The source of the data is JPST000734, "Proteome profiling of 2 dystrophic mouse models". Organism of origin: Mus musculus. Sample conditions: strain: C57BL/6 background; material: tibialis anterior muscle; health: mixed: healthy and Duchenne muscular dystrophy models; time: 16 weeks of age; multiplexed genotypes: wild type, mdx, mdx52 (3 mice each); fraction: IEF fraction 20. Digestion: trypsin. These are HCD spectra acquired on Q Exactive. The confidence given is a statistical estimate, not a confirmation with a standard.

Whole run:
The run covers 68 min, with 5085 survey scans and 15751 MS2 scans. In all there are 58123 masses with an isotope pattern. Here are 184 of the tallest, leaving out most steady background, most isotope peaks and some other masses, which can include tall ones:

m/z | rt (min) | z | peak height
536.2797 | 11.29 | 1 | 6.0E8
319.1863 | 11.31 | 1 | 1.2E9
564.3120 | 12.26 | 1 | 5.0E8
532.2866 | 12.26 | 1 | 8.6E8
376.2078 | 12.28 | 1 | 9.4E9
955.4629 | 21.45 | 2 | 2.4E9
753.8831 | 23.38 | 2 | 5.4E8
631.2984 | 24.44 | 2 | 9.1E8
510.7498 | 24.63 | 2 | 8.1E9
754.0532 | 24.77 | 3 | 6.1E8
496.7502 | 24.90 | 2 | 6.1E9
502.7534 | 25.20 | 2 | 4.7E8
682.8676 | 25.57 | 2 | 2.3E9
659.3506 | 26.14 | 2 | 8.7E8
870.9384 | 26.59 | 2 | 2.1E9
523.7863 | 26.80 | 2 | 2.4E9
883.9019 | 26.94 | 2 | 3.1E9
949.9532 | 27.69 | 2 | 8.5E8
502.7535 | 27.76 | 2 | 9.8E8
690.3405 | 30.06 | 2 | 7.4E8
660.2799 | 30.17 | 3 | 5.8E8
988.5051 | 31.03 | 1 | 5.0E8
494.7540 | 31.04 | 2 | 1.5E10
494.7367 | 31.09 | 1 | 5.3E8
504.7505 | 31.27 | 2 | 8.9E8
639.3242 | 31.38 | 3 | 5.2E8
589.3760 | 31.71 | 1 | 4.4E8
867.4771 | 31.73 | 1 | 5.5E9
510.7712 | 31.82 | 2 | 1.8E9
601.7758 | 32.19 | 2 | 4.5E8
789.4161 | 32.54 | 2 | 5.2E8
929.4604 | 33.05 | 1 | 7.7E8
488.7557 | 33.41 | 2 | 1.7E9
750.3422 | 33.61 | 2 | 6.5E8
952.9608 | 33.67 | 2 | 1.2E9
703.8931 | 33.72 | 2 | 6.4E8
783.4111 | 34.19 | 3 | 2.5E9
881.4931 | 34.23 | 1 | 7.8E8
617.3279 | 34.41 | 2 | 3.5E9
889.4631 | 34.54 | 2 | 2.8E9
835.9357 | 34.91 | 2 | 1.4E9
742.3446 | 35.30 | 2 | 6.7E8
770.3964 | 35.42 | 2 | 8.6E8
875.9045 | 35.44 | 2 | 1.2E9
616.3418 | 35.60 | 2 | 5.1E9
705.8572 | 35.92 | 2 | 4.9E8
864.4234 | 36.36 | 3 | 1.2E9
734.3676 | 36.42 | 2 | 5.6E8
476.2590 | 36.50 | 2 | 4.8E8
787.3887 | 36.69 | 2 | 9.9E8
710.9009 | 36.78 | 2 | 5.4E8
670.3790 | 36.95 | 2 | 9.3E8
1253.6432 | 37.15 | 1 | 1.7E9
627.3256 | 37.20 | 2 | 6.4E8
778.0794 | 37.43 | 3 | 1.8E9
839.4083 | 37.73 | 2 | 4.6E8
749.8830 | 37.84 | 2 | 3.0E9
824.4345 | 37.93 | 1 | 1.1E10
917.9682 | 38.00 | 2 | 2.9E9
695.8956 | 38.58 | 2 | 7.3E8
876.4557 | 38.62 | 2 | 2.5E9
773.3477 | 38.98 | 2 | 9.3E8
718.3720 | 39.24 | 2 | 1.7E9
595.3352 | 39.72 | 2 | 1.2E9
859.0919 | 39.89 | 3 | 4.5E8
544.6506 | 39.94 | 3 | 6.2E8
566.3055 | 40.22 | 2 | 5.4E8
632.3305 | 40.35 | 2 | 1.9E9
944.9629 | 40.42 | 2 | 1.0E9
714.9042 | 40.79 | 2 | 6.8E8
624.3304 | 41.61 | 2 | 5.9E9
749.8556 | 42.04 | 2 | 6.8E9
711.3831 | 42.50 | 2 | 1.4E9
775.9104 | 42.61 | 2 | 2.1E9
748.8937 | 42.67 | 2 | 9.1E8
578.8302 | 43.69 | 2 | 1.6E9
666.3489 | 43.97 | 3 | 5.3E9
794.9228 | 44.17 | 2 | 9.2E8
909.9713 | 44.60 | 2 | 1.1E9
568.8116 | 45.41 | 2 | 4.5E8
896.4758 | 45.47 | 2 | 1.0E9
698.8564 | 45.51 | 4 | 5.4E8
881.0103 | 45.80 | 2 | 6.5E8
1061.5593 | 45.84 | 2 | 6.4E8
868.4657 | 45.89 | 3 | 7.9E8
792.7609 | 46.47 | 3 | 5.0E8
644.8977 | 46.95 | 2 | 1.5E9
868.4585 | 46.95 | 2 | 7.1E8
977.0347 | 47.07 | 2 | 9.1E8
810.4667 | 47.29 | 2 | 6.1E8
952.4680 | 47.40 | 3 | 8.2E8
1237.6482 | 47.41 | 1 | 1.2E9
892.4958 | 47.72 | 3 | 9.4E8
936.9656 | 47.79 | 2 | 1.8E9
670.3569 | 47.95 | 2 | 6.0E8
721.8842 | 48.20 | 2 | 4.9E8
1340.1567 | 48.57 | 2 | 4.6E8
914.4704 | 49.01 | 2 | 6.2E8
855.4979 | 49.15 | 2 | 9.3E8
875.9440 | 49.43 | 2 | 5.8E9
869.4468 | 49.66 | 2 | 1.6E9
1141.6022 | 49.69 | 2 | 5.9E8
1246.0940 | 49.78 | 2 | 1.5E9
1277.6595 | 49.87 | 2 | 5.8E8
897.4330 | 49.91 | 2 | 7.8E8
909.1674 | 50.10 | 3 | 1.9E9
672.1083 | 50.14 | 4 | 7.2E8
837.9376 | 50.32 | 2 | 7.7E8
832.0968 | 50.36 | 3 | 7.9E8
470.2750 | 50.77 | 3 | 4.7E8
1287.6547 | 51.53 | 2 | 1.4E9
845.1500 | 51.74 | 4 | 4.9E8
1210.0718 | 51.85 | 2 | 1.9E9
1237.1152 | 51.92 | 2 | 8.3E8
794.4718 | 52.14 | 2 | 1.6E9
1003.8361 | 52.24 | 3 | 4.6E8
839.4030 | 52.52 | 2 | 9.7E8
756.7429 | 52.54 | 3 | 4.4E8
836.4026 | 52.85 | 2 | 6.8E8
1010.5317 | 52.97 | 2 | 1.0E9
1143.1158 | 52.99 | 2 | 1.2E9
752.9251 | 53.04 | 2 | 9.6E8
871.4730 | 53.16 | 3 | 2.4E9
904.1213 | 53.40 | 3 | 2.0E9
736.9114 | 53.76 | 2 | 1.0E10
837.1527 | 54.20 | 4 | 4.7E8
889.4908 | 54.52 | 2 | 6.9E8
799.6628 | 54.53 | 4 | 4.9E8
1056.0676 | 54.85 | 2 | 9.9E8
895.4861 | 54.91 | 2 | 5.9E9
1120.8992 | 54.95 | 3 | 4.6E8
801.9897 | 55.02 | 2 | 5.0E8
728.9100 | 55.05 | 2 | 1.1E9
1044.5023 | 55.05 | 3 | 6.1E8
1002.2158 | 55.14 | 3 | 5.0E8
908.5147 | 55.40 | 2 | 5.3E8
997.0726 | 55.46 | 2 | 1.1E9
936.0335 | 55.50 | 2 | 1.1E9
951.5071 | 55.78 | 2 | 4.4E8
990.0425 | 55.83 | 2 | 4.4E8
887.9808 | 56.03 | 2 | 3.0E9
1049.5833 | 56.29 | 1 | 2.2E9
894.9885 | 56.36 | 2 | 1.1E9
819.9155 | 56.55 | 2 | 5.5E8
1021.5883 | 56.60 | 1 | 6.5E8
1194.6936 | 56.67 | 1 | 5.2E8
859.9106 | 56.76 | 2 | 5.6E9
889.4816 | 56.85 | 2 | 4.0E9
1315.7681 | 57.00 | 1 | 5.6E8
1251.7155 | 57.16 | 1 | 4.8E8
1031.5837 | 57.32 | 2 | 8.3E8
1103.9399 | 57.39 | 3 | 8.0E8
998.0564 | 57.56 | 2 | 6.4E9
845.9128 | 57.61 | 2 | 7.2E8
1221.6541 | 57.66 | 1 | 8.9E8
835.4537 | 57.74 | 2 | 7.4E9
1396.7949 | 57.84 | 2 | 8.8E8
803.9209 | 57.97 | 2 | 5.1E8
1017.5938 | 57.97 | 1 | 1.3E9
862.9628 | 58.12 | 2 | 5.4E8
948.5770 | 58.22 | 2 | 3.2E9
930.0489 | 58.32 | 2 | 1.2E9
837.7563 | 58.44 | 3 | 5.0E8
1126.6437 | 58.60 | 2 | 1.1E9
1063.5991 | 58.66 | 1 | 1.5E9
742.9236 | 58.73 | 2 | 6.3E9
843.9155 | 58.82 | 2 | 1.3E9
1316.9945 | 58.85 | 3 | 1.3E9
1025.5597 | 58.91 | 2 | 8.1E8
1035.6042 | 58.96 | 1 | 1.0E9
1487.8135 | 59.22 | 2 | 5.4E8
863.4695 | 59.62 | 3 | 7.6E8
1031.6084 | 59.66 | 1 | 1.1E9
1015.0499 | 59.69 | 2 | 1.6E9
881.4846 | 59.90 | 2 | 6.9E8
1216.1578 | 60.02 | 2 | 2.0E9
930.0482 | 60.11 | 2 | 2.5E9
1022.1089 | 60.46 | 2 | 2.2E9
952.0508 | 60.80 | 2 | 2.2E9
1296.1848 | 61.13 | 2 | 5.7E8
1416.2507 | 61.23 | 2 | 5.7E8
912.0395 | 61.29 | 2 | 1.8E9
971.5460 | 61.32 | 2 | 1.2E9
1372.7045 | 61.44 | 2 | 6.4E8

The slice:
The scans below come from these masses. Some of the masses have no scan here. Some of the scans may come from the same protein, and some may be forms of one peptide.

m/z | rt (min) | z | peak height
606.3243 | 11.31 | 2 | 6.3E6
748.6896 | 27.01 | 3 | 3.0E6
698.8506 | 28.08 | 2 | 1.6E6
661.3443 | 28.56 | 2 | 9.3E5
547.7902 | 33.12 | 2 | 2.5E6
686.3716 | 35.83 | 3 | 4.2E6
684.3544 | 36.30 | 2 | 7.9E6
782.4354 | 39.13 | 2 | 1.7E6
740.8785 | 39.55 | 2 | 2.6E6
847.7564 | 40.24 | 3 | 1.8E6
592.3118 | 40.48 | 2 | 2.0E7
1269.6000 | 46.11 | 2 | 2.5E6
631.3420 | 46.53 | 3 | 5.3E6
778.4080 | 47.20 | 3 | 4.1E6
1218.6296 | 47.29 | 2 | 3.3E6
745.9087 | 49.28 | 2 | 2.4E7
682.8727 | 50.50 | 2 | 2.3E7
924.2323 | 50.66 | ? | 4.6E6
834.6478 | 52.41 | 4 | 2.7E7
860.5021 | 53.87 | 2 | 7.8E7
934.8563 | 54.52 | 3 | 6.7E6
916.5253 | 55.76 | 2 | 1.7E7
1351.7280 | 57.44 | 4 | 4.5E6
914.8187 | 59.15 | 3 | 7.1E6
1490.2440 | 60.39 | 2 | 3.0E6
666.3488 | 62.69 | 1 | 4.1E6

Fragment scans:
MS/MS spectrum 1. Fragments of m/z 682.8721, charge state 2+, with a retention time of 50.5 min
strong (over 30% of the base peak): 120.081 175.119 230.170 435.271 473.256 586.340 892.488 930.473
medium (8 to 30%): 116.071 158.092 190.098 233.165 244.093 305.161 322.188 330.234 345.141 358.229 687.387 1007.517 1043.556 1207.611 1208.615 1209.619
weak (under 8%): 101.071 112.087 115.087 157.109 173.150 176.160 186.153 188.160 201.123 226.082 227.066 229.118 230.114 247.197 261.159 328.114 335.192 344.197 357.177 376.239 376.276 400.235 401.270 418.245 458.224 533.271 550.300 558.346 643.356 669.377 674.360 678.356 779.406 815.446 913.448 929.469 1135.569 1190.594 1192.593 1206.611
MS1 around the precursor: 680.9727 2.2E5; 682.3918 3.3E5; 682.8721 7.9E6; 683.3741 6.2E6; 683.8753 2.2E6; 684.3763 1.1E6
Peptide: [+229.1629]-QN[+0.9840]LTQDLFR
Reliability: secure, 99%
Source protein: 3-hydroxyisobutyryl-CoA hydrolase, mitochondrial (Hibch, Q8QZS1)
Annotated peaks:
| m/z | ion |
|---|---|
| 101.071 | immonium Q |
| 112.087 | immonium R-NH3 |
| 120.081 | immonium F |
| 157.109 | y1-H2O |
| 158.092 | y1-NH3 |
| 175.119 | y1 |
| 201.123 | N[+0.9840]L-CO internal |
| 229.118 | N[+0.9840]L internal |
| 230.114 | TQ internal |
| 230.170 | cleaved tag |
| 233.165 | LF-CO internal |
| 244.093 | QD internal |
| 261.159 | LF internal |
| 305.161 | y2-NH3 |
| 322.188 | y2 |
| 330.234 | a1 |
| 345.141 | TQD internal |
| 357.177 | QDL internal |
| 358.229 | b1 |
| 418.245 | y3-NH3 |
| 435.271 | y3 |
| 458.224 | N[+0.9840]LTQ internal |
| 473.256 | b2 |
| 533.271 | y4-NH3 |
| 550.300 | y4 |
| 558.346 | a3 |
| 586.340 | b3 |
| 669.377 | b4-H2O |
| 674.360 | parent-NH3²⁺ |
| 678.356 | y5 |
| 687.387 | b4 |
| 779.406 | y6 |
| 815.446 | b5 |
| 892.488 | y7 |
| 913.448 | b6-NH3 |
| 930.473 | b6 |
| 1007.517 | y8 |
| 1043.556 | b7 |

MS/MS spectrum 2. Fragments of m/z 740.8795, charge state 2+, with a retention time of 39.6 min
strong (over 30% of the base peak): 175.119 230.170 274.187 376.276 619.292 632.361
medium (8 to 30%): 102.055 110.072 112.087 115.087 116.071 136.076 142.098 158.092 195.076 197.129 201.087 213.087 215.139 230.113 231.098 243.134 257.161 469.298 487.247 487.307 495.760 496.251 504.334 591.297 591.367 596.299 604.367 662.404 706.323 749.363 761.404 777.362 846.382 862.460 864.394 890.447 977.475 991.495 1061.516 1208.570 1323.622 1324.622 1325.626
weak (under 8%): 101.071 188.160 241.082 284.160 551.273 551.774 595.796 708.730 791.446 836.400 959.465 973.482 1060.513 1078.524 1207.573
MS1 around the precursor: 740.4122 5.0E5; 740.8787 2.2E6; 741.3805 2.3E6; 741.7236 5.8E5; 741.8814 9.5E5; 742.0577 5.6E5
Peptide: no confident match

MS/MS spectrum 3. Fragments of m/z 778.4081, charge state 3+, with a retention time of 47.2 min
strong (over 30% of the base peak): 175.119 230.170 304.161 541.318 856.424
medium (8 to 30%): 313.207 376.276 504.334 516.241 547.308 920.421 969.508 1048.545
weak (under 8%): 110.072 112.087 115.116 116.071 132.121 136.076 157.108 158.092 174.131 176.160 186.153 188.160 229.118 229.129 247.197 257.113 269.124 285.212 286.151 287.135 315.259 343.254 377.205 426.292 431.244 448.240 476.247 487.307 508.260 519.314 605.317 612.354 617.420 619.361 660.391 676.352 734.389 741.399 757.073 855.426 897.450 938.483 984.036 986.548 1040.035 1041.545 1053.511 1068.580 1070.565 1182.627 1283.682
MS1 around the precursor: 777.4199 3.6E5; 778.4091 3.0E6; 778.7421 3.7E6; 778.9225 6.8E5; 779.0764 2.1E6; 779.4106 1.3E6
Peptide: [+229.1629]-M[+15.9949]LDAEDIVNTP[+15.9949]K[+229.1629]PDER
Reliability: favoured, 75%
Source protein: Alpha-actinin-2 (Actn2, Q9JI91), if the peptide is right
Annotated peaks:
| m/z | ion |
|---|---|
| 112.087 | immonium R-NH3 |
| 157.108 | y1-H2O |
| 158.092 | y1-NH3 |
| 175.119 | y1 |
| 229.118 | LD internal |
| 230.170 | cleaved tag |
| 286.151 | y2-H2O |
| 287.135 | y2-NH3 |
| 304.161 | y2 |
| 377.205 | b1 |
| 426.292 | b2-CH4SO |
| 516.241 | y4 |
| 541.318 | b3-CH4SO |
| 605.317 | b3 |
| 612.354 | b4-CH4SO |
| 676.352 | b4 |
| 741.399 | b5-CH4SO |
| 757.073 | parent-CH4SO³⁺ |
| 856.424 | b6-CH4SO |
| 920.421 | b6 |
| 969.508 | b7-CH4SO |
| 986.548 | y6 |
| 1068.580 | b8-CH4SO |
| 1070.565 | y7-NH3 |
| 1182.627 | b9-CH4SO |
| 1283.682 | y9-NH3 |

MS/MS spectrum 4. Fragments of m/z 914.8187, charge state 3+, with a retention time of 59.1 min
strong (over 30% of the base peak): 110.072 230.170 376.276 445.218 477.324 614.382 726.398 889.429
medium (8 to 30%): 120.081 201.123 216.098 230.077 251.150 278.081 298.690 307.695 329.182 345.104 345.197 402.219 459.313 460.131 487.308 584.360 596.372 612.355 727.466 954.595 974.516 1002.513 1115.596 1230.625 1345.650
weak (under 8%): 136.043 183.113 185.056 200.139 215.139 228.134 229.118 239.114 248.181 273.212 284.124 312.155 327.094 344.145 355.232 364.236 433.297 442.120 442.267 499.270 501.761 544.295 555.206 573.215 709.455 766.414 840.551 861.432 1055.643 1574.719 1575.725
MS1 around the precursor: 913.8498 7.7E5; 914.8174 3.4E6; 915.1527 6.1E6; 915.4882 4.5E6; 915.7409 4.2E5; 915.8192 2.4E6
Peptide: [+229.1629]-DGPLNM[+31.9898]ILDDGGDLTNLIHTK[+229.1629]
Reliability: probable, 90%
Source protein: Adenosylhomocysteinase (Ahcy, P50247)
Annotated peaks:
| m/z | ion |
|---|---|
| 110.072 | immonium H |
| 200.139 | LN-CO internal |
| 201.123 | LD-CO internal |
| 215.139 | LT internal |
| 216.098 | TN internal |
| 228.134 | LN internal |
| 229.118 | LD internal |
| 230.077 | DGG internal |
| 230.170 | cleaved tag |
| 239.114 | HT internal |
| 251.150 | IH internal |
| 278.081 | NM[+31.9898] internal |
| 298.690 | y3-H2O²⁺ |
| 307.695 | y3²⁺ |
| 329.182 | LTN internal |
| 344.145 | LDD internal |
| 345.104 | DDGG internal |
| 345.197 | b1 |
| 355.232 | y4-H2O²⁺ |
| 364.236 | y4²⁺ |
| 376.276 | y1 |
| 402.219 | b2 |
| 442.267 | LTNL internal |
| 459.313 | y2-H2O |
| 477.324 | y2 |
| 499.270 | b3 |
| 584.360 | a4 |
| 596.372 | y3-H2O |
| 612.355 | b4 |
| 614.382 | y3 |
| 709.455 | y4-H2O |
| 726.398 | b5 |
| 727.466 | y4 |
| 840.551 | y5 |
| 861.432 | a6 |
| 889.429 | b6 |
| 954.595 | y6 |
| 974.516 | a7 |
| 1002.513 | b7 |
| 1055.643 | y7 |
| 1115.596 | b8 |
| 1230.625 | b9 |
| 1345.650 | b10 |
| 1574.719 | b13 |
| 1575.725 | b13+i |

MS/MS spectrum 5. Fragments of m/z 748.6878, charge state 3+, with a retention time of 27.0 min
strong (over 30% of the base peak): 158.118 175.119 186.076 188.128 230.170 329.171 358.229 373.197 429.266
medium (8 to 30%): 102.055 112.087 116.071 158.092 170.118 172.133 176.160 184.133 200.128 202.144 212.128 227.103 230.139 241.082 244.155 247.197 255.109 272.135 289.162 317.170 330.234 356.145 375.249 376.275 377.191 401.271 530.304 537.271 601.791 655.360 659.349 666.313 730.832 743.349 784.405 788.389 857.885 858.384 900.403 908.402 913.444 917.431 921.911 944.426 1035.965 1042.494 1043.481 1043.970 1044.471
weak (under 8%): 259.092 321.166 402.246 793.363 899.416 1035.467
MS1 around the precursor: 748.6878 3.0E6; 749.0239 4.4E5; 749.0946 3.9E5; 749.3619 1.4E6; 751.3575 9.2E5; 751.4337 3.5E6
Peptide: [+229.1629]-QAPEEEEEREEEQLNR
Reliability: secure, 99%
Source protein: pre-rRNA 2'-O-ribose RNA methyltransferase FTSJ3 (Ftsj3, Q9DBE9)
Annotated peaks:
| m/z | ion |
|---|---|
| 102.055 | immonium E |
| 112.087 | immonium R-NH3 |
| 158.092 | y1-NH3 |
| 175.119 | y1 |
| 227.103 | PE internal |
| 230.170 | cleaved tag |
| 241.082 | EE-H2O internal |
| 259.092 | EE internal |
| 272.135 | y2-NH3 |
| 289.162 | y2 |
| 330.234 | a1 |
| 356.145 | PEE internal |
| 358.229 | b1 |
| 401.271 | a2 |
| 402.246 | y3 |
| 429.266 | b2 |
| 530.304 | y4 |
| 537.271 | y8²⁺ |
| 601.791 | y9²⁺ |
| 655.360 | b4 |
| 659.349 | y5 |
| 666.313 | y10²⁺ |
| 730.832 | y11²⁺ |
| 784.405 | b5 |
| 788.389 | y6 |
| 793.363 | b11²⁺ |
| 857.885 | b12²⁺ |
| 858.384 | b12²⁺+i |
| 899.416 | y7-H2O |
| 900.403 | y7-NH3 |
| 908.402 | y14²⁺ |
| 913.444 | b6 |
| 917.431 | y7 |
| 921.911 | b13²⁺ |
| 1042.494 | b7 |

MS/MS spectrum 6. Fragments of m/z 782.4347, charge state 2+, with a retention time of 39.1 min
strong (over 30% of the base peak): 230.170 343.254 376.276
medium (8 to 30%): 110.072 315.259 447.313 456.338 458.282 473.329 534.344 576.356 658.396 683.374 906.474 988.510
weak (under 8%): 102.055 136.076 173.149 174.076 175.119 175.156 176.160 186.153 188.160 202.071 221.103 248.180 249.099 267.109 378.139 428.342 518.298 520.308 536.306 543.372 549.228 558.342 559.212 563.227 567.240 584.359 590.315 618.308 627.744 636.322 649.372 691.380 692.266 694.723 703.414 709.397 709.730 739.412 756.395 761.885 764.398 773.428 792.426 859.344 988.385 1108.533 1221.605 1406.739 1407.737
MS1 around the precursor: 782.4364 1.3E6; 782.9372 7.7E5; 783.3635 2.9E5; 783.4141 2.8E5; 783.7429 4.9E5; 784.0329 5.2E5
Peptide: [+229.1629]-LLSDNTDEAK[+229.1629]
Reliability: secure, 99%
Source protein: Tetraspanin-8 (Tspan8, Q8R3G9)
Annotated peaks:
| m/z | ion |
|---|---|
| 102.055 | immonium E |
| 230.170 | cleaved tag |
| 315.259 | a1 |
| 343.254 | b1 |
| 376.276 | y1 |
| 428.342 | a2 |
| 447.313 | y2 |
| 456.338 | b2 |
| 543.372 | b3 |
| 558.342 | y3-H2O |
| 576.356 | y3 |
| 658.396 | b4 |
| 691.380 | y4 |
| 773.428 | parent-H2O²⁺ |
| 792.426 | y5 |
| 906.474 | y6 |
| 988.510 | b7 |
| 1108.533 | y8 |
| 1221.605 | y9 |

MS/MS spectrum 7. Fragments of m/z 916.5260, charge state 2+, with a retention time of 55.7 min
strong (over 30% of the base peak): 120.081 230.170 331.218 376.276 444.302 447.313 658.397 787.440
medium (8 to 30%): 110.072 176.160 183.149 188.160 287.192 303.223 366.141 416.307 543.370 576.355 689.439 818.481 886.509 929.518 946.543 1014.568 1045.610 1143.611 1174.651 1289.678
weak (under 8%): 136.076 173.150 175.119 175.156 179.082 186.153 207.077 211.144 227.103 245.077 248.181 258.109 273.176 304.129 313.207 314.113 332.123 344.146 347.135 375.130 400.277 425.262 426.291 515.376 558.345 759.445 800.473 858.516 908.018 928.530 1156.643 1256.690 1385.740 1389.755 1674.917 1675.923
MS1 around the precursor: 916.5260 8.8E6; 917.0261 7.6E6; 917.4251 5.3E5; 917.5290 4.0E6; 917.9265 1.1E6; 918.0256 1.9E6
Peptide: [+229.1629]-TLVDEVQELEAK[+229.1629]
Reliability: secure, 99%
Source protein: Phospholipid-transporting ATPase IA (Atp8a1, P70704)
Annotated peaks:
| m/z | ion |
|---|---|
| 230.170 | cleaved tag |
| 245.077 | DE internal |
| 258.109 | QE internal |
| 303.223 | a1 |
| 331.218 | b1 |
| 344.146 | VDE internal |
| 376.276 | y1 |
| 416.307 | a2 |
| 426.291 | b2-H2O |
| 444.302 | b2 |
| 447.313 | y2 |
| 515.376 | a3 |
| 543.370 | b3 |
| 558.345 | y3-H2O |
| 576.355 | y3 |
| 658.397 | b4 |
| 689.439 | y4 |
| 759.445 | a5 |
| 787.440 | b5 |
| 800.473 | y5-H2O |
| 818.481 | y5 |
| 858.516 | a6 |
| 886.509 | b6 |
| 908.018 | parent-NH3²⁺ |
| 928.530 | y6-H2O |
| 929.518 | y6-NH3 |
| 946.543 | y6 |
| 1014.568 | b7 |
| 1045.610 | y7 |
| 1143.611 | b8 |
| 1156.643 | y8-H2O |
| 1174.651 | y8 |
| 1256.690 | b9 |
| 1289.678 | y9 |
| 1385.740 | b10 |

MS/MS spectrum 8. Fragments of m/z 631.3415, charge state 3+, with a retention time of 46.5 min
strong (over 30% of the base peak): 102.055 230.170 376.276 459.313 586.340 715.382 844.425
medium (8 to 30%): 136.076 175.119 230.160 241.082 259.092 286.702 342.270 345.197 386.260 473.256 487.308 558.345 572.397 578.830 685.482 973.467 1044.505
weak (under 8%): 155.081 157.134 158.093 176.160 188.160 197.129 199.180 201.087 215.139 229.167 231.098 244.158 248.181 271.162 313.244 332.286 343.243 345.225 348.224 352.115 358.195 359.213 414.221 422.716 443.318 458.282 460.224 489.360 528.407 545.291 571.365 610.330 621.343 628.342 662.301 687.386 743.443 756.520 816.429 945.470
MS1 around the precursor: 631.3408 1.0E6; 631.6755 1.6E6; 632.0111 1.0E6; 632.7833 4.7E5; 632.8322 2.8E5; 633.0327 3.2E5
Peptide: [+229.1629]-ENLEEEAIIMK[+229.1629]D
Reliability: secure, 99%
Source protein: NADH dehydrogenase [ubiquinone] 1 alpha subcomplex subunit 13 (Ndufa13, Q9ERS2)
Annotated peaks:
| m/z | ion |
|---|---|
| 102.055 | immonium E |
| 230.170 | cleaved tag |
| 359.213 | b1 |
| 473.256 | b2 |
| 558.345 | a3 |
| 586.340 | b3 |
| 687.386 | a4 |
| 715.382 | b4 |
| 816.429 | a5 |
| 844.425 | b5 |
| 945.470 | a6 |
| 973.467 | b6 |
| 1044.505 | b7 |

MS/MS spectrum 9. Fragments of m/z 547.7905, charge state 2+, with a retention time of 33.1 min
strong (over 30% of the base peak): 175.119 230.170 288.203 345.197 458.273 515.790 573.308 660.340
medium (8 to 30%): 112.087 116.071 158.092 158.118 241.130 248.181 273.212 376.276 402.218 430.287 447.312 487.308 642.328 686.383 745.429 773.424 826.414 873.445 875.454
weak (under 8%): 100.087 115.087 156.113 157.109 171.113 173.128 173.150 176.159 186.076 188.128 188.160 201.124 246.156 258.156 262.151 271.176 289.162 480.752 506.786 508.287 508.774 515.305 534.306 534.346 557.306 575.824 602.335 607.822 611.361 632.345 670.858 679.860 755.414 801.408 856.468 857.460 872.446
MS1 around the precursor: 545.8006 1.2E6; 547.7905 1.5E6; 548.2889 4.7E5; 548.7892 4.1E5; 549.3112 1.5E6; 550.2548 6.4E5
Peptide: [+229.1629]-DIDSLM[+15.9949]R
Reliability: secure, 99%
Source protein: Phospholipid-transporting ATPase IA (Atp8a1, P70704)
Annotated peaks:
| m/z | ion |
|---|---|
| 112.087 | immonium R-NH3 |
| 157.109 | y1-H2O |
| 158.092 | y1-NH3 |
| 175.119 | y1 |
| 230.170 | cleaved tag |
| 258.156 | y2-CH4SO |
| 345.197 | b1 |
| 430.287 | a2 |
| 458.273 | y4-CH4SO |
| 515.790 | parent-CH4SO²⁺ |
| 573.308 | b3 |
| 632.345 | a4 |
| 642.328 | b4-H2O |
| 660.340 | b4 |
| 686.383 | y6-CH4SO |
| 745.429 | a5 |
| 755.414 | b5-H2O |
| 773.424 | b5 |

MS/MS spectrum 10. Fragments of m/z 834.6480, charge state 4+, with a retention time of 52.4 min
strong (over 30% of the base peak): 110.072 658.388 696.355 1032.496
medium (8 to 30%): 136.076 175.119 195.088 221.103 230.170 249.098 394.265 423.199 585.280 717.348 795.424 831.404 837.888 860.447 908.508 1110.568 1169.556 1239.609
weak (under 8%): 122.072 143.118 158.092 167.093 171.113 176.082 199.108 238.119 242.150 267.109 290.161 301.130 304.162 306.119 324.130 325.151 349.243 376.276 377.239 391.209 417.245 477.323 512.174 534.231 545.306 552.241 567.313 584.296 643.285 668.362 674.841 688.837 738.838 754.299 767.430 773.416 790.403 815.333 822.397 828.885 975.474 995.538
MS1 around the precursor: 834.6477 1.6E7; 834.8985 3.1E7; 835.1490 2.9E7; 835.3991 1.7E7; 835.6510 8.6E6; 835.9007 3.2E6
Peptide: [+229.1629]-FW[+3.9949]EVISDEHGIDPTGSYHGDSDLQLER
Reliability: probable, 90%
Source protein: Tubulin beta-2A chain (Tubb2a, Q7TMM9) (or a close relative)
Annotated peaks:
| m/z | ion |
|---|---|
| 110.072 | immonium H |
| 136.076 | immonium Y |
| 143.118 | GI-CO internal |
| 158.092 | y1-NH3 |
| 167.093 | HG-CO internal |
| 171.113 | GI internal |
| 175.119 | y1 |
| 195.088 | HG internal |
| 199.108 | PT internal |
| 230.170 | cleaved tag |
| 242.150 | LQ internal |
| 249.098 | EH-H2O internal |
| 267.109 | EH internal |
| 301.130 | YH internal |
| 304.162 | y2 |
| 306.119 | EHG-H2O internal |
| 324.130 | EHG internal |
| 349.243 | a1 |
| 377.239 | b1 |
| 417.245 | y3 |
| 423.199 | HGID internal |
| 545.306 | y4 |
| 567.313 | b2 |
| 585.280 | y10²⁺ |
| 643.285 | PTGSYH internal |
| 658.388 | y5 |
| 668.362 | a3 |
| 688.837 | b9²⁺ |
| 696.355 | b3 |
| 717.348 | b10²⁺ |
| 738.838 | y13²⁺ |
| 767.430 | a4 |
| 773.416 | y6 |
| 795.424 | b4 |
| 822.397 | b12-H2O²⁺ |
| 828.885 | y15-H2O²⁺ |
| 831.404 | b12²⁺ |
| 837.888 | y15²⁺ |
| 860.447 | y7 |
| 908.508 | b5 |
| 975.474 | y8 |
| 995.538 | b6 |
| 1032.496 | y9 |
| 1110.568 | b7 |
| 1169.556 | y10 |
| 1239.609 | b8 |

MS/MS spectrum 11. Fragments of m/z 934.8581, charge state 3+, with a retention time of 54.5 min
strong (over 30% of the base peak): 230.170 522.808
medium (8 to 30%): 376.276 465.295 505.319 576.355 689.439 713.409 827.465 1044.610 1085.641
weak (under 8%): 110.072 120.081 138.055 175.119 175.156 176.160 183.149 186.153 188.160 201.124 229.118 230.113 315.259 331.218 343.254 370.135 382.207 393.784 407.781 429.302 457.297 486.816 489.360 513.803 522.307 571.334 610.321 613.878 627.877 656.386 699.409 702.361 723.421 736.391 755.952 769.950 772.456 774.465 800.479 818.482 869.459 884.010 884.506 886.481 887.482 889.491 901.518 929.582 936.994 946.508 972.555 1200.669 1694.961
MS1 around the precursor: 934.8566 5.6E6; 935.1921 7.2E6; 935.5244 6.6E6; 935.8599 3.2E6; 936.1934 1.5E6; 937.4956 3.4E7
Peptide: [+229.1629]-LNK[+229.1629]DDPIGNIN[+0.9840]LAM[+15.9949]EIAEK[+229.1629]
Reliability: secure, 98%
Source protein: Alpha-actinin-2 (Actn2, Q9JI91)
Annotated peaks:
| m/z | ion |
|---|---|
| 201.124 | IN[+0.9840]-CO internal |
| 229.118 | IN[+0.9840] internal |
| 230.170 | cleaved tag |
| 315.259 | a1 |
| 343.254 | b1 |
| 376.276 | y1 |
| 382.207 | PIGN internal |
| 407.781 | b3²⁺ |
| 429.302 | a2 |
| 457.297 | b2 |
| 465.295 | b4²⁺ |
| 505.319 | y2 |
| 513.803 | b5-H2O²⁺ |
| 522.808 | b5²⁺ |
| 571.334 | b6²⁺ |
| 576.355 | y3 |
| 610.321 | PIGNIN[+0.9840] internal |
| 627.877 | b7²⁺ |
| 656.386 | b8²⁺ |
| 689.439 | y4 |
| 702.361 | NK[+229.1629]DD internal |
| 713.409 | b9²⁺ |
| 769.950 | b10²⁺ |
| 818.482 | y5 |
| 827.465 | b11²⁺ |
| 884.010 | b12²⁺ |
| 884.506 | b12²⁺+i |
| 901.518 | y6-CH4SO |
| 929.582 | b4 |
| 972.555 | y7-CH4SO |
| 1044.610 | b5 |
| 1085.641 | y8-CH4SO |
| 1200.669 | y9-CH4SO |
| 1694.961 | y14-CH4SO |

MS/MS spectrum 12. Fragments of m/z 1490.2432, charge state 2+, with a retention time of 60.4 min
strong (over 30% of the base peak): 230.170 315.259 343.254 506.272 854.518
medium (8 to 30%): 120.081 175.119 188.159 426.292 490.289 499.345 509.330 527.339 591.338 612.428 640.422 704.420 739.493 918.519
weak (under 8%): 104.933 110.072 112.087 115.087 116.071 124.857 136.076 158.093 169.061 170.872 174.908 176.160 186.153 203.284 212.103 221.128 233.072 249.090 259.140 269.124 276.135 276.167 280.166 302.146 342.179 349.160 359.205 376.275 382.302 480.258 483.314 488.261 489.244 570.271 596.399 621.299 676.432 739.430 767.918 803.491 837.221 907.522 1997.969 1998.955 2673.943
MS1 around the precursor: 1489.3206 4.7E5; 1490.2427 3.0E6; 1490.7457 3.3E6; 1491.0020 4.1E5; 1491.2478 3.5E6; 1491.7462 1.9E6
Peptide: [+229.1629]-IM[+15.9949]TLVDPNGQGTVTFQSFIDFM[+15.9949]TR
Reliability: probable, 90%
Source protein: Alpha-actinin-2 (Actn2, Q9JI91)
Annotated peaks:
| m/z | ion |
|---|---|
| 112.087 | immonium R-NH3 |
| 120.081 | immonium F |
| 158.093 | y1-NH3 |
| 175.119 | y1 |
| 230.170 | cleaved tag |
| 259.140 | y2-NH3 |
| 269.124 | PNG internal |
| 276.167 | y2 |
| 315.259 | a1 |
| 343.254 | b1 |
| 359.205 | y3-CH4SO |
| 426.292 | b2-CH4SO |
| 490.289 | b2 |
| 506.272 | y4-CH4SO |
| 527.339 | b3-CH4SO |
| 570.271 | y4 |
| 591.338 | b3 |
| 621.299 | y5-CH4SO |
| 640.422 | b4-CH4SO |
| 676.432 | a4 |
| 704.420 | b4 |
| 739.493 | b5-CH4SO |
| 803.491 | b5 |
| 854.518 | b6-CH4SO |
| 918.519 | b6 |
| 1997.969 | y18-CH4SO |

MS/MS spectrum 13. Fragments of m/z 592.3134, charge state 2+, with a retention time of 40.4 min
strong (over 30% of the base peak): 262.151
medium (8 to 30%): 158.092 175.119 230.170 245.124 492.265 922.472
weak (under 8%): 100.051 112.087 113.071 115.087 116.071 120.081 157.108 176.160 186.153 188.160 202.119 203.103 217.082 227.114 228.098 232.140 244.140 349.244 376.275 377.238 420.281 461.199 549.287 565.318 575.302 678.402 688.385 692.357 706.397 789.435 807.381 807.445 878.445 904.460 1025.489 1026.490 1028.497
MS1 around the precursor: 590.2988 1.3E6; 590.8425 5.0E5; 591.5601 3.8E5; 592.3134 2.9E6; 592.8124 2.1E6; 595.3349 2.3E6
Peptide: [+229.1629]-FDTLTDSR
Reliability: secure, 99%
Source protein: Guanylate cyclase soluble subunit beta-1 (Gucy1b1, O54865)
Annotated peaks:
| m/z | ion |
|---|---|
| 112.087 | immonium R-NH3 |
| 120.081 | immonium F |
| 157.108 | y1-H2O |
| 158.092 | y1-NH3 |
| 175.119 | y1 |
| 217.082 | DT internal |
| 230.170 | cleaved tag |
| 244.140 | y2-H2O |
| 245.124 | y2-NH3 |
| 262.151 | y2 |
| 349.244 | a1 |
| 377.238 | b1 |
| 461.199 | y4-NH3 |
| 492.265 | b2 |
| 565.318 | a3 |
| 575.302 | b3-H2O |
| 678.402 | a4 |
| 688.385 | b4-H2O |
| 692.357 | y6 |
| 706.397 | b4 |
| 789.435 | b5-H2O |
| 807.381 | y7 |
| 807.445 | b5 |
| 904.460 | b6-H2O |
| 922.472 | b6 |

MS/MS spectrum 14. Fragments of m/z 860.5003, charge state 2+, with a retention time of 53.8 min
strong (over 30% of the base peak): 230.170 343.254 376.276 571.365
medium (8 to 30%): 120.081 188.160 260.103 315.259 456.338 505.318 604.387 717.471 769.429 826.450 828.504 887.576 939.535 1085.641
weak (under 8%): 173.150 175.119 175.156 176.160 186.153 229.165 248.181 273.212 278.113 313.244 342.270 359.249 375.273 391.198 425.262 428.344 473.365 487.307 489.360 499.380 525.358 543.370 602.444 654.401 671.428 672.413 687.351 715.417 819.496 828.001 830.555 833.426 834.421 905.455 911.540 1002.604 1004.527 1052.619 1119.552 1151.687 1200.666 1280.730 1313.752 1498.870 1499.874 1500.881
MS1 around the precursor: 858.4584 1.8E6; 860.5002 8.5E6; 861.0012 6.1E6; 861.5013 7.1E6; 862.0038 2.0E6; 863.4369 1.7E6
Peptide: [+229.1629]-LLDM[+15.9949]DGIIVEK[+229.1629]
Reliability: secure, 99%
Source protein: Eukaryotic translation initiation factor 3 subunit A (Eif3a, P23116)
Annotated peaks:
| m/z | ion |
|---|---|
| 230.170 | cleaved tag |
| 315.259 | a1 |
| 343.254 | b1 |
| 359.249 | y1-NH3 |
| 376.276 | y1 |
| 428.344 | a2 |
| 456.338 | b2 |
| 487.307 | y2-H2O |
| 505.318 | y2 |
| 543.370 | a3 |
| 571.365 | b3 |
| 604.387 | y3 |
| 654.401 | b4-CH4SO |
| 717.471 | y4 |
| 769.429 | b5-CH4SO |
| 826.450 | b6-CH4SO |
| 828.504 | parent-CH4SO²⁺ |
| 830.555 | y5 |
| 833.426 | b5 |
| 887.576 | y6 |
| 939.535 | b7-CH4SO |
| 1002.604 | y7 |
| 1052.619 | b8-CH4SO |
| 1085.641 | y8-CH4SO |
| 1151.687 | b9-CH4SO |
| 1200.666 | y9-CH4SO |
| 1280.730 | b10-CH4SO |
| 1313.752 | y10-CH4SO |

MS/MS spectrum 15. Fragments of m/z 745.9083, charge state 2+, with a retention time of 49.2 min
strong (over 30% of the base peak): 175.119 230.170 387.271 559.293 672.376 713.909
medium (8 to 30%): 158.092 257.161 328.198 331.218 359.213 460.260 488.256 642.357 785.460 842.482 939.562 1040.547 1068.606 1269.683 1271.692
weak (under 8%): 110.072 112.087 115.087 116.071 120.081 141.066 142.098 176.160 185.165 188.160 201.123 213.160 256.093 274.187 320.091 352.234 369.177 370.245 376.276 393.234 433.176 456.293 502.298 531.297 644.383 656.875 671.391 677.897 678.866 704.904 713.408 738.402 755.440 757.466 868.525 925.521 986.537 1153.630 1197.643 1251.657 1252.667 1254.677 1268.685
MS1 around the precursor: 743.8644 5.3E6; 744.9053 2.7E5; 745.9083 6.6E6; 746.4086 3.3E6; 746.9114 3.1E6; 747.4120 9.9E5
Peptide: [+229.1629]-EEALLGM[+15.9949]DLVR
Reliability: secure, 99%
Source protein: Secernin-3 (Scrn3, Q3TMH2)
Annotated peaks:
| m/z | ion |
|---|---|
| 112.087 | immonium R-NH3 |
| 158.092 | y1-NH3 |
| 175.119 | y1 |
| 185.165 | LV-CO internal |
| 213.160 | LV internal |
| 230.170 | cleaved tag |
| 257.161 | y2-NH3 |
| 274.187 | y2 |
| 320.091 | GM[+15.9949]D internal |
| 331.218 | a1 |
| 359.213 | b1 |
| 370.245 | y3-NH3 |
| 387.271 | y3 |
| 433.176 | LGM[+15.9949]D internal |
| 460.260 | a2 |
| 488.256 | b2 |
| 502.298 | y4 |
| 531.297 | a3 |
| 559.293 | b3 |
| 642.357 | y6-CH4SO |
| 644.383 | a4 |
| 672.376 | b4 |
| 713.909 | parent-CH4SO²⁺ |
| 755.440 | y7-CH4SO |
| 757.466 | a5 |
| 785.460 | b5 |
| 842.482 | b6 |
| 868.525 | y8-CH4SO |
| 925.521 | b7-CH4SO |
| 939.562 | y9-CH4SO |
| 986.537 | y9-NH3 |
| 1040.547 | b8-CH4SO |
| 1068.606 | y10-CH4SO |
| 1153.630 | b9-CH4SO |

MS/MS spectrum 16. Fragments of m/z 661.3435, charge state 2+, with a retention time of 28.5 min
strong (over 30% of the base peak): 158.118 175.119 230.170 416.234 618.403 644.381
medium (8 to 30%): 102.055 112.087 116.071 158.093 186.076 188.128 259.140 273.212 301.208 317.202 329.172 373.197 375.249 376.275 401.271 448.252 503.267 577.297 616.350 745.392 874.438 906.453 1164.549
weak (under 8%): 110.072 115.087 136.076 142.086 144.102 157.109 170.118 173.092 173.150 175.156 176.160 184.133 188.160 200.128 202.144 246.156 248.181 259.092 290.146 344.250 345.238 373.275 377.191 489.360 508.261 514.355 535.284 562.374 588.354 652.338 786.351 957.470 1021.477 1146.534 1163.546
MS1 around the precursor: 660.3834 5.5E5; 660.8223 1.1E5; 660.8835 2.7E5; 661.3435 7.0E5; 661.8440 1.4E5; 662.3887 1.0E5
Peptide: [+229.1629]-ADSIEETATR
Reliability: secure, 99%
Source protein: A-kinase anchor protein 13 (Akap13, E9Q394)
Annotated peaks:
| m/z | ion |
|---|---|
| 102.055 | immonium E |
| 112.087 | immonium R-NH3 |
| 157.109 | y1-H2O |
| 158.093 | y1-NH3 |
| 175.119 | y1 |
| 230.170 | cleaved tag |
| 259.140 | y2-NH3 |
| 273.212 | a1 |
| 301.208 | b1 |
| 416.234 | b2 |
| 448.252 | y4 |
| 503.267 | b3 |
| 577.297 | y5 |
| 588.354 | a4 |
| 616.350 | b4 |
| 652.338 | parent-H2O²⁺ |
| 745.392 | b5 |
| 874.438 | b6 |
| 906.453 | y8 |
| 957.470 | b7-H2O |
| 1021.477 | y9 |

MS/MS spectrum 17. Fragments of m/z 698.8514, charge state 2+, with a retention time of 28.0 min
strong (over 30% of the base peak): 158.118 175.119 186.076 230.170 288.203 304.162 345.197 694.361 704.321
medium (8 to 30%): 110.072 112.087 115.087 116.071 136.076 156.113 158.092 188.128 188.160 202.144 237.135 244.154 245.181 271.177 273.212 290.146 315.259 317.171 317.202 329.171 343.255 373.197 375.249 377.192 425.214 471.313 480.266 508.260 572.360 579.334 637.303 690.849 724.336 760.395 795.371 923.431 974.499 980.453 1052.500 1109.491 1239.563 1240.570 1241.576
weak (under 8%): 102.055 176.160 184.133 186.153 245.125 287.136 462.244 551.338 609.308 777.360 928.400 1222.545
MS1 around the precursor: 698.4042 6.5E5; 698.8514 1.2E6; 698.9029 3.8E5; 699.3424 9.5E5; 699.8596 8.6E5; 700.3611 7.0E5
Peptide: [+229.1629]-DYESAQGEIR
Reliability: secure, 99%
Source protein: Uveal autoantigen with coiled-coil domains and ankyrin repeats (Uaca, Q8CGB3)
Annotated peaks:
| m/z | ion |
|---|---|
| 102.055 | immonium E |
| 112.087 | immonium R-NH3 |
| 136.076 | immonium Y |
| 158.092 | y1-NH3 |
| 175.119 | y1 |
| 230.170 | cleaved tag |
| 271.177 | y2-NH3 |
| 287.136 | SAQ internal |
| 288.203 | y2 |
| 317.202 | a1 |
| 345.197 | b1 |
| 480.266 | a2 |
| 508.260 | b2 |
| 609.308 | a3 |
| 637.303 | b3 |
| 724.336 | b4 |
| 760.395 | y7 |
| 777.360 | b5-H2O |
| 795.371 | b5 |
| 923.431 | b6 |
| 980.453 | b7 |
| 1052.500 | y9 |
| 1109.491 | b8 |

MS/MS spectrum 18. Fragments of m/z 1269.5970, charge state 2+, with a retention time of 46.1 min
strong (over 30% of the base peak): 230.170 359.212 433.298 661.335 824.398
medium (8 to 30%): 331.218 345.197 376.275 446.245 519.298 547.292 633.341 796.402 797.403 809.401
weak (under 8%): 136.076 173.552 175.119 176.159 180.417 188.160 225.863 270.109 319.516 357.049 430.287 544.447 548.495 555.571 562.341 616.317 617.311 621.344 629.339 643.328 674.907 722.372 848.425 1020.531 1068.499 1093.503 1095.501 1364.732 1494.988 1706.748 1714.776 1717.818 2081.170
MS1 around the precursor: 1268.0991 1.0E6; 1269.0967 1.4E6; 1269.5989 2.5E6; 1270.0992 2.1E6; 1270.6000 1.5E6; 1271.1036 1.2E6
Peptide: [+229.1629]-ESTNYPGDYTLC[+57.0215]VSC[+57.0215]EGK[+229.1629]
Reliability: secure, 99%
Source protein: Tyrosine-protein kinase CSK (Csk, P41241)
Annotated peaks:
| m/z | ion |
|---|---|
| 136.076 | immonium Y |
| 230.170 | cleaved tag |
| 270.109 | PGD internal |
| 331.218 | a1 |
| 359.212 | b1 |
| 376.275 | y1 |
| 433.298 | y2 |
| 446.245 | b2 |
| 519.298 | a3 |
| 547.292 | b3 |
| 562.341 | y3 |
| 633.341 | a4 |
| 643.328 | b4-H2O |
| 661.335 | b4 |
| 722.372 | y4 |
| 796.402 | a5 |
| 797.403 | a5+i |
| 809.401 | y5 |
| 824.398 | b5 |
| 1068.499 | y7 |
| 1093.503 | b8 |

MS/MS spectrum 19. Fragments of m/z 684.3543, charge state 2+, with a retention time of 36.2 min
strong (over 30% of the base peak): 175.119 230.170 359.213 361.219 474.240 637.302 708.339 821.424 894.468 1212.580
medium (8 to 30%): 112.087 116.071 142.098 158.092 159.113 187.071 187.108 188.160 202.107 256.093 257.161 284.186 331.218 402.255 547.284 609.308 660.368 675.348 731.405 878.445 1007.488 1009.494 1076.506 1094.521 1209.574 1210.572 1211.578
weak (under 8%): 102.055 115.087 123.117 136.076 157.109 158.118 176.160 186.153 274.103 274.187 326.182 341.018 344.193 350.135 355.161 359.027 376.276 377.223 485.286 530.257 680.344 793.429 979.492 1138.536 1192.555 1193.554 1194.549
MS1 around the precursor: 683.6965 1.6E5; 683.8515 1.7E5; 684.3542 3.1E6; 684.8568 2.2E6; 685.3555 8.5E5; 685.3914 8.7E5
Peptide: [+229.1629]-EDYALGESVR
Reliability: secure, 99%
Source protein: E3 ubiquitin-protein ligase RNF126 (Rnf126, Q91YL2)
Annotated peaks:
| m/z | ion |
|---|---|
| 102.055 | immonium E |
| 112.087 | immonium R-NH3 |
| 136.076 | immonium Y |
| 157.109 | y1-H2O |
| 158.092 | y1-NH3 |
| 159.113 | SV-CO internal |
| 175.119 | y1 |
| 187.071 | GE internal |
| 187.108 | SV internal |
| 230.170 | cleaved tag |
| 256.093 | GES-H2O internal |
| 257.161 | y2-NH3 |
| 274.103 | GES internal |
| 274.187 | y2 |
| 331.218 | a1 |
| 344.193 | y3-NH3 |
| 350.135 | DYA internal |
| 359.213 | b1 |
| 361.219 | y3 |
| 474.240 | b2 |
| 530.257 | y5-NH3 |
| 547.284 | y5 |
| 609.308 | a3 |
| 637.302 | b3 |
| 660.368 | y6 |
| 675.348 | parent-H2O²⁺ |
| 680.344 | a4 |
| 708.339 | b4 |
| 731.405 | y7 |
| 793.429 | a5 |
| 821.424 | b5 |
| 878.445 | b6 |
| 894.468 | y8 |
| 979.492 | a7 |
| 1007.488 | b7 |
| 1009.494 | y9 |
| 1076.506 | b8-H2O |
| 1094.521 | b8 |

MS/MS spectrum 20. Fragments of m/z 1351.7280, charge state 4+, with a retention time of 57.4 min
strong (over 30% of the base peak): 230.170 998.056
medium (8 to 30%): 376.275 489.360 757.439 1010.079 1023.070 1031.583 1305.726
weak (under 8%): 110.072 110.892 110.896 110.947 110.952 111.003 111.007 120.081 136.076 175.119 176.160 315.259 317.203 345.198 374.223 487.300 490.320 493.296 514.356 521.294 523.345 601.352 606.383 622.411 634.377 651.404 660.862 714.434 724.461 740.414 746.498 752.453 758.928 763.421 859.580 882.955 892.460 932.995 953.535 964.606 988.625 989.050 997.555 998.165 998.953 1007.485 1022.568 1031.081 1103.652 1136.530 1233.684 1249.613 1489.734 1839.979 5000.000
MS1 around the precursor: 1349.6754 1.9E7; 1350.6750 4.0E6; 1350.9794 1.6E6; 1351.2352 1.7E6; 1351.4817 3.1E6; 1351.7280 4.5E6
Peptide: no confident match

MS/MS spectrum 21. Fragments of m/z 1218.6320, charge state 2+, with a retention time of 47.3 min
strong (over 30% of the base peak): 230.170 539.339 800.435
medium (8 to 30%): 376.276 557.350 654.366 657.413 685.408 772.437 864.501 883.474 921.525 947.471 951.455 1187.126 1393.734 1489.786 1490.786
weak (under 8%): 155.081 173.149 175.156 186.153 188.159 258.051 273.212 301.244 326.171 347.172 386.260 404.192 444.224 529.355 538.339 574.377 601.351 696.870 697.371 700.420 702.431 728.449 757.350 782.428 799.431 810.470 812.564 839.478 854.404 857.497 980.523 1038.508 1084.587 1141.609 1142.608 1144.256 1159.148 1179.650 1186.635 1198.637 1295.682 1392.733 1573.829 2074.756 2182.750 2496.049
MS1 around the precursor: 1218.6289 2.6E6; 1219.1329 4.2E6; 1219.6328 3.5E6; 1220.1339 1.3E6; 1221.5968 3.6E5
Peptide: [+229.1629]-VK[+100.0160]QDM[+15.9949]PPPGGYGPIDYK[+229.1629]
Reliability: probable, 90%
Source protein: NADH dehydrogenase [ubiquinone] 1 alpha subcomplex subunit 13 (Ndufa13, Q9ERS2)
Annotated peaks:
| m/z | ion |
|---|---|
| 155.081 | PG internal |
| 230.170 | cleaved tag |
| 301.244 | a1 |
| 326.171 | PID internal |
| 376.276 | y1 |
| 529.355 | a2 |
| 539.339 | y2 |
| 557.350 | b2 |
| 654.366 | y3 |
| 657.413 | a3 |
| 685.408 | b3 |
| 696.870 | y11²⁺ |
| 697.371 | y11²⁺+i |
| 772.437 | a4 |
| 782.428 | b4-H2O |
| 800.435 | b4 |
| 864.501 | y5 |
| 883.474 | b5-CH4SO |
| 921.525 | y6 |
| 947.471 | b5 |
| 980.523 | b6-CH4SO |
| 1084.587 | y7 |
| 1141.609 | y8 |
| 1142.608 | y8+i |
| 1186.635 | parent-CH4SO²⁺ |
| 1198.637 | y9 |
| 1295.682 | y10 |
| 1392.733 | y11 |
| 1393.734 | y11+i |
| 1489.786 | y12 |
| 1490.786 | y12+i |

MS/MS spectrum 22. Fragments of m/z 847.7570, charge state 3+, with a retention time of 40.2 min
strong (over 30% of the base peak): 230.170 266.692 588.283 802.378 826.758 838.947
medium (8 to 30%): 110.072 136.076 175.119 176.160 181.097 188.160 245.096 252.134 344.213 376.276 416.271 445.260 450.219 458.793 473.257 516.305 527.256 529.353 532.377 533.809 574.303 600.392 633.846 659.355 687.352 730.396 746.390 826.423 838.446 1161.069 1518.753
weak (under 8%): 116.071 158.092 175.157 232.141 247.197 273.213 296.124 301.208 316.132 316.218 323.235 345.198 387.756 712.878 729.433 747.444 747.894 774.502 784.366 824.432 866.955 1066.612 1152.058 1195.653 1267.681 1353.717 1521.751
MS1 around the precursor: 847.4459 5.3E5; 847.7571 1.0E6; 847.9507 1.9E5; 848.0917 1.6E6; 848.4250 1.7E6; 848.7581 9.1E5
Peptide: [+229.1629]-NEDVDPM[+15.9949]AASAEYELEK[+229.1629]R
Reliability: secure, 99%
Source protein: Neurabin-2 (Ppp1r9b, Q6R891)
Annotated peaks:
| m/z | ion |
|---|---|
| 136.076 | immonium Y |
| 158.092 | y1-NH3 |
| 175.119 | y1 |
| 230.170 | cleaved tag |
| 245.096 | PM[+15.9949] internal |
| 266.692 | y2²⁺ |
| 316.132 | PM[+15.9949]A internal |
| 316.218 | a1 |
| 344.213 | b1 |
| 387.756 | y4²⁺ |
| 445.260 | a2 |
| 473.257 | b2 |
| 532.377 | y2 |
| 533.809 | y6²⁺ |
| 588.283 | b3 |
| 600.392 | LEK[+229.1629] internal |
| 633.846 | y8²⁺ |
| 659.355 | a4 |
| 687.352 | b4 |
| 712.878 | y10²⁺ |
| 729.433 | ELEK[+229.1629] internal |
| 774.502 | y4 |
| 784.366 | b5-H2O |
| 802.378 | b5 |
| 826.423 | parent-CH4SO³⁺ |
| 826.758 | parent-CH4SO³⁺+i |
| 1066.612 | y6 |
| 1195.653 | y7 |
| 1353.717 | y9 |

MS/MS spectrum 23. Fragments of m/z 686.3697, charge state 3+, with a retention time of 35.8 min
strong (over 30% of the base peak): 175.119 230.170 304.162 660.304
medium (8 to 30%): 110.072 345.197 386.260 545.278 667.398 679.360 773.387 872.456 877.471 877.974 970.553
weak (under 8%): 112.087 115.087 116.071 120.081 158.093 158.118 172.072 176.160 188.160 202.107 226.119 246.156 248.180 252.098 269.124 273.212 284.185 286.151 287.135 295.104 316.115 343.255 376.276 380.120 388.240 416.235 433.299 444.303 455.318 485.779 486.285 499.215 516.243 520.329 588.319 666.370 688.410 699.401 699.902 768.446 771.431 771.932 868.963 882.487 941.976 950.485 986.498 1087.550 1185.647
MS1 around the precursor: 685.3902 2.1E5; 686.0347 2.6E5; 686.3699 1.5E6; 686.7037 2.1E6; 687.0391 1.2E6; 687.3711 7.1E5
Peptide: [+229.1629]-DAEDIVNTPK[+229.1629]PDER
Reliability: secure, 99%
Source protein: Alpha-actinin-2 (Actn2, Q9JI91)
Annotated peaks:
| m/z | ion |
|---|---|
| 112.087 | immonium R-NH3 |
| 158.093 | y1-NH3 |
| 175.119 | y1 |
| 230.170 | cleaved tag |
| 286.151 | y2-H2O |
| 287.135 | y2-NH3 |
| 304.162 | y2 |
| 316.115 | AED internal |
| 345.197 | b1 |
| 388.240 | a2 |
| 416.235 | b2 |
| 455.318 | PK[+229.1629] internal |
| 485.779 | y6²⁺ |
| 486.285 | y6²⁺+i |
| 499.215 | y4-NH3 |
| 516.243 | y4 |
| 545.278 | b3 |
| 660.304 | b4 |
| 667.398 | PK[+229.1629]PD internal |
| 699.401 | y10²⁺ |
| 699.902 | y10²⁺+i |
| 771.431 | b10²⁺ |
| 771.932 | b10²⁺+i |
| 773.387 | b5 |
| 868.963 | b12-NH3²⁺ |
| 872.456 | b6 |
| 877.471 | b12²⁺ |
| 877.974 | b12²⁺+i |
| 970.553 | y6 |
| 986.498 | b7 |
| 1087.550 | b8 |
| 1185.647 | y8 |

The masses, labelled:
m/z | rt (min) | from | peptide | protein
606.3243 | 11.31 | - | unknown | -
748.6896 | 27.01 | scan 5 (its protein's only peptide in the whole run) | [+229.1629]-QAPEEEEEREEEQLNR | Ftsj3 (rests on one peptide)
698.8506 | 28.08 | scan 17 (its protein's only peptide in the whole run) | [+229.1629]-DYESAQGEIR | Uaca (rests on one peptide)
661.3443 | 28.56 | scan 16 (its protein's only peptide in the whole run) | [+229.1629]-ADSIEETATR | Akap13 (rests on one peptide)
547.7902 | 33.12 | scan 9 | [+229.1629]-DIDSLM[+15.9949]R | Atp8a1
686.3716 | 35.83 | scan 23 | [+229.1629]-DAEDIVNTPK[+229.1629]PDER | Actn2
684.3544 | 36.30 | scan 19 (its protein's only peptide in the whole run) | [+229.1629]-EDYALGESVR | Rnf126 (rests on one peptide)
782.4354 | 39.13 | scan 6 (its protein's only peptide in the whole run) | [+229.1629]-LLSDNTDEAK[+229.1629] | Tspan8 (rests on one peptide)
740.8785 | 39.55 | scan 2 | unknown | -
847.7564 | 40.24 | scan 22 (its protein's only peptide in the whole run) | [+229.1629]-NEDVDPM[+15.9949]AASAEYELEK[+229.1629]R | Ppp1r9b (rests on one peptide)
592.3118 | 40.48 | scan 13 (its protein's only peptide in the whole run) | [+229.1629]-FDTLTDSR | Gucy1b1 (rests on one peptide)
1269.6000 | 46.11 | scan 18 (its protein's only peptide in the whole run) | [+229.1629]-ESTNYPGDYTLC[+57.0215]VSC[+57.0215]EGK[+229.1629] | Csk (rests on one peptide)
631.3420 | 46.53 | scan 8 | [+229.1629]-ENLEEEAIIMK[+229.1629]D | Ndufa13
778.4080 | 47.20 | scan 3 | [+229.1629]-M[+15.9949]LDAEDIVNTP[+15.9949]K[+229.1629]PDER (uncertain) | Actn2, if the peptide is right
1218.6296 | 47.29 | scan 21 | [+229.1629]-VK[+100.0160]QDM[+15.9949]PPPGGYGPIDYK[+229.1629] | Ndufa13
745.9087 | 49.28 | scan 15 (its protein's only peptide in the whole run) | [+229.1629]-EEALLGM[+15.9949]DLVR | Scrn3 (rests on one peptide)
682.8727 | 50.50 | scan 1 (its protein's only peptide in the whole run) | [+229.1629]-QN[+0.9840]LTQDLFR | Hibch (rests on one peptide)
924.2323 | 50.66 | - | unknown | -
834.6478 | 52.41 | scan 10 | [+229.1629]-FW[+3.9949]EVISDEHGIDPTGSYHGDSDLQLER | Tubb2a (or a close relative)
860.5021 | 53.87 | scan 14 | [+229.1629]-LLDM[+15.9949]DGIIVEK[+229.1629] | Eif3a
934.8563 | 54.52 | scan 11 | [+229.1629]-LNK[+229.1629]DDPIGNIN[+0.9840]LAM[+15.9949]EIAEK[+229.1629] | Actn2
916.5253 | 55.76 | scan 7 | [+229.1629]-TLVDEVQELEAK[+229.1629] | Atp8a1
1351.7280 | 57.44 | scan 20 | unknown | -
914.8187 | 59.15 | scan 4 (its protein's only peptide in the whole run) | [+229.1629]-DGPLNM[+31.9898]ILDDGGDLTNLIHTK[+229.1629] | Ahcy (rests on one peptide)
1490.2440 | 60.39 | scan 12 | [+229.1629]-IM[+15.9949]TLVDPNGQGTVTFQSFIDFM[+15.9949]TR | Actn2
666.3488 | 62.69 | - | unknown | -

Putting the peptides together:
- Scans 7 and 9: 2 peptides of Phospholipid-transporting ATPase IA (Atp8a1, P70704). These scans cover residues 208-214 and 1079-1090 of its 1164 residues.
- Scans 8 and 21: 2 peptides of NADH dehydrogenase [ubiquinone] 1 alpha subcomplex subunit 13 (Ndufa13, Q9ERS2). These scans cover residues 6-22 and 89-100 of its 144 residues.
- Scans 11, 12 and 23: 3 peptides of Alpha-actinin-2 (Actn2, Q9JI91). These scans cover residues 203-221, 230-243 and 797-820 of its 894 residues. Scan 3 may belong here too.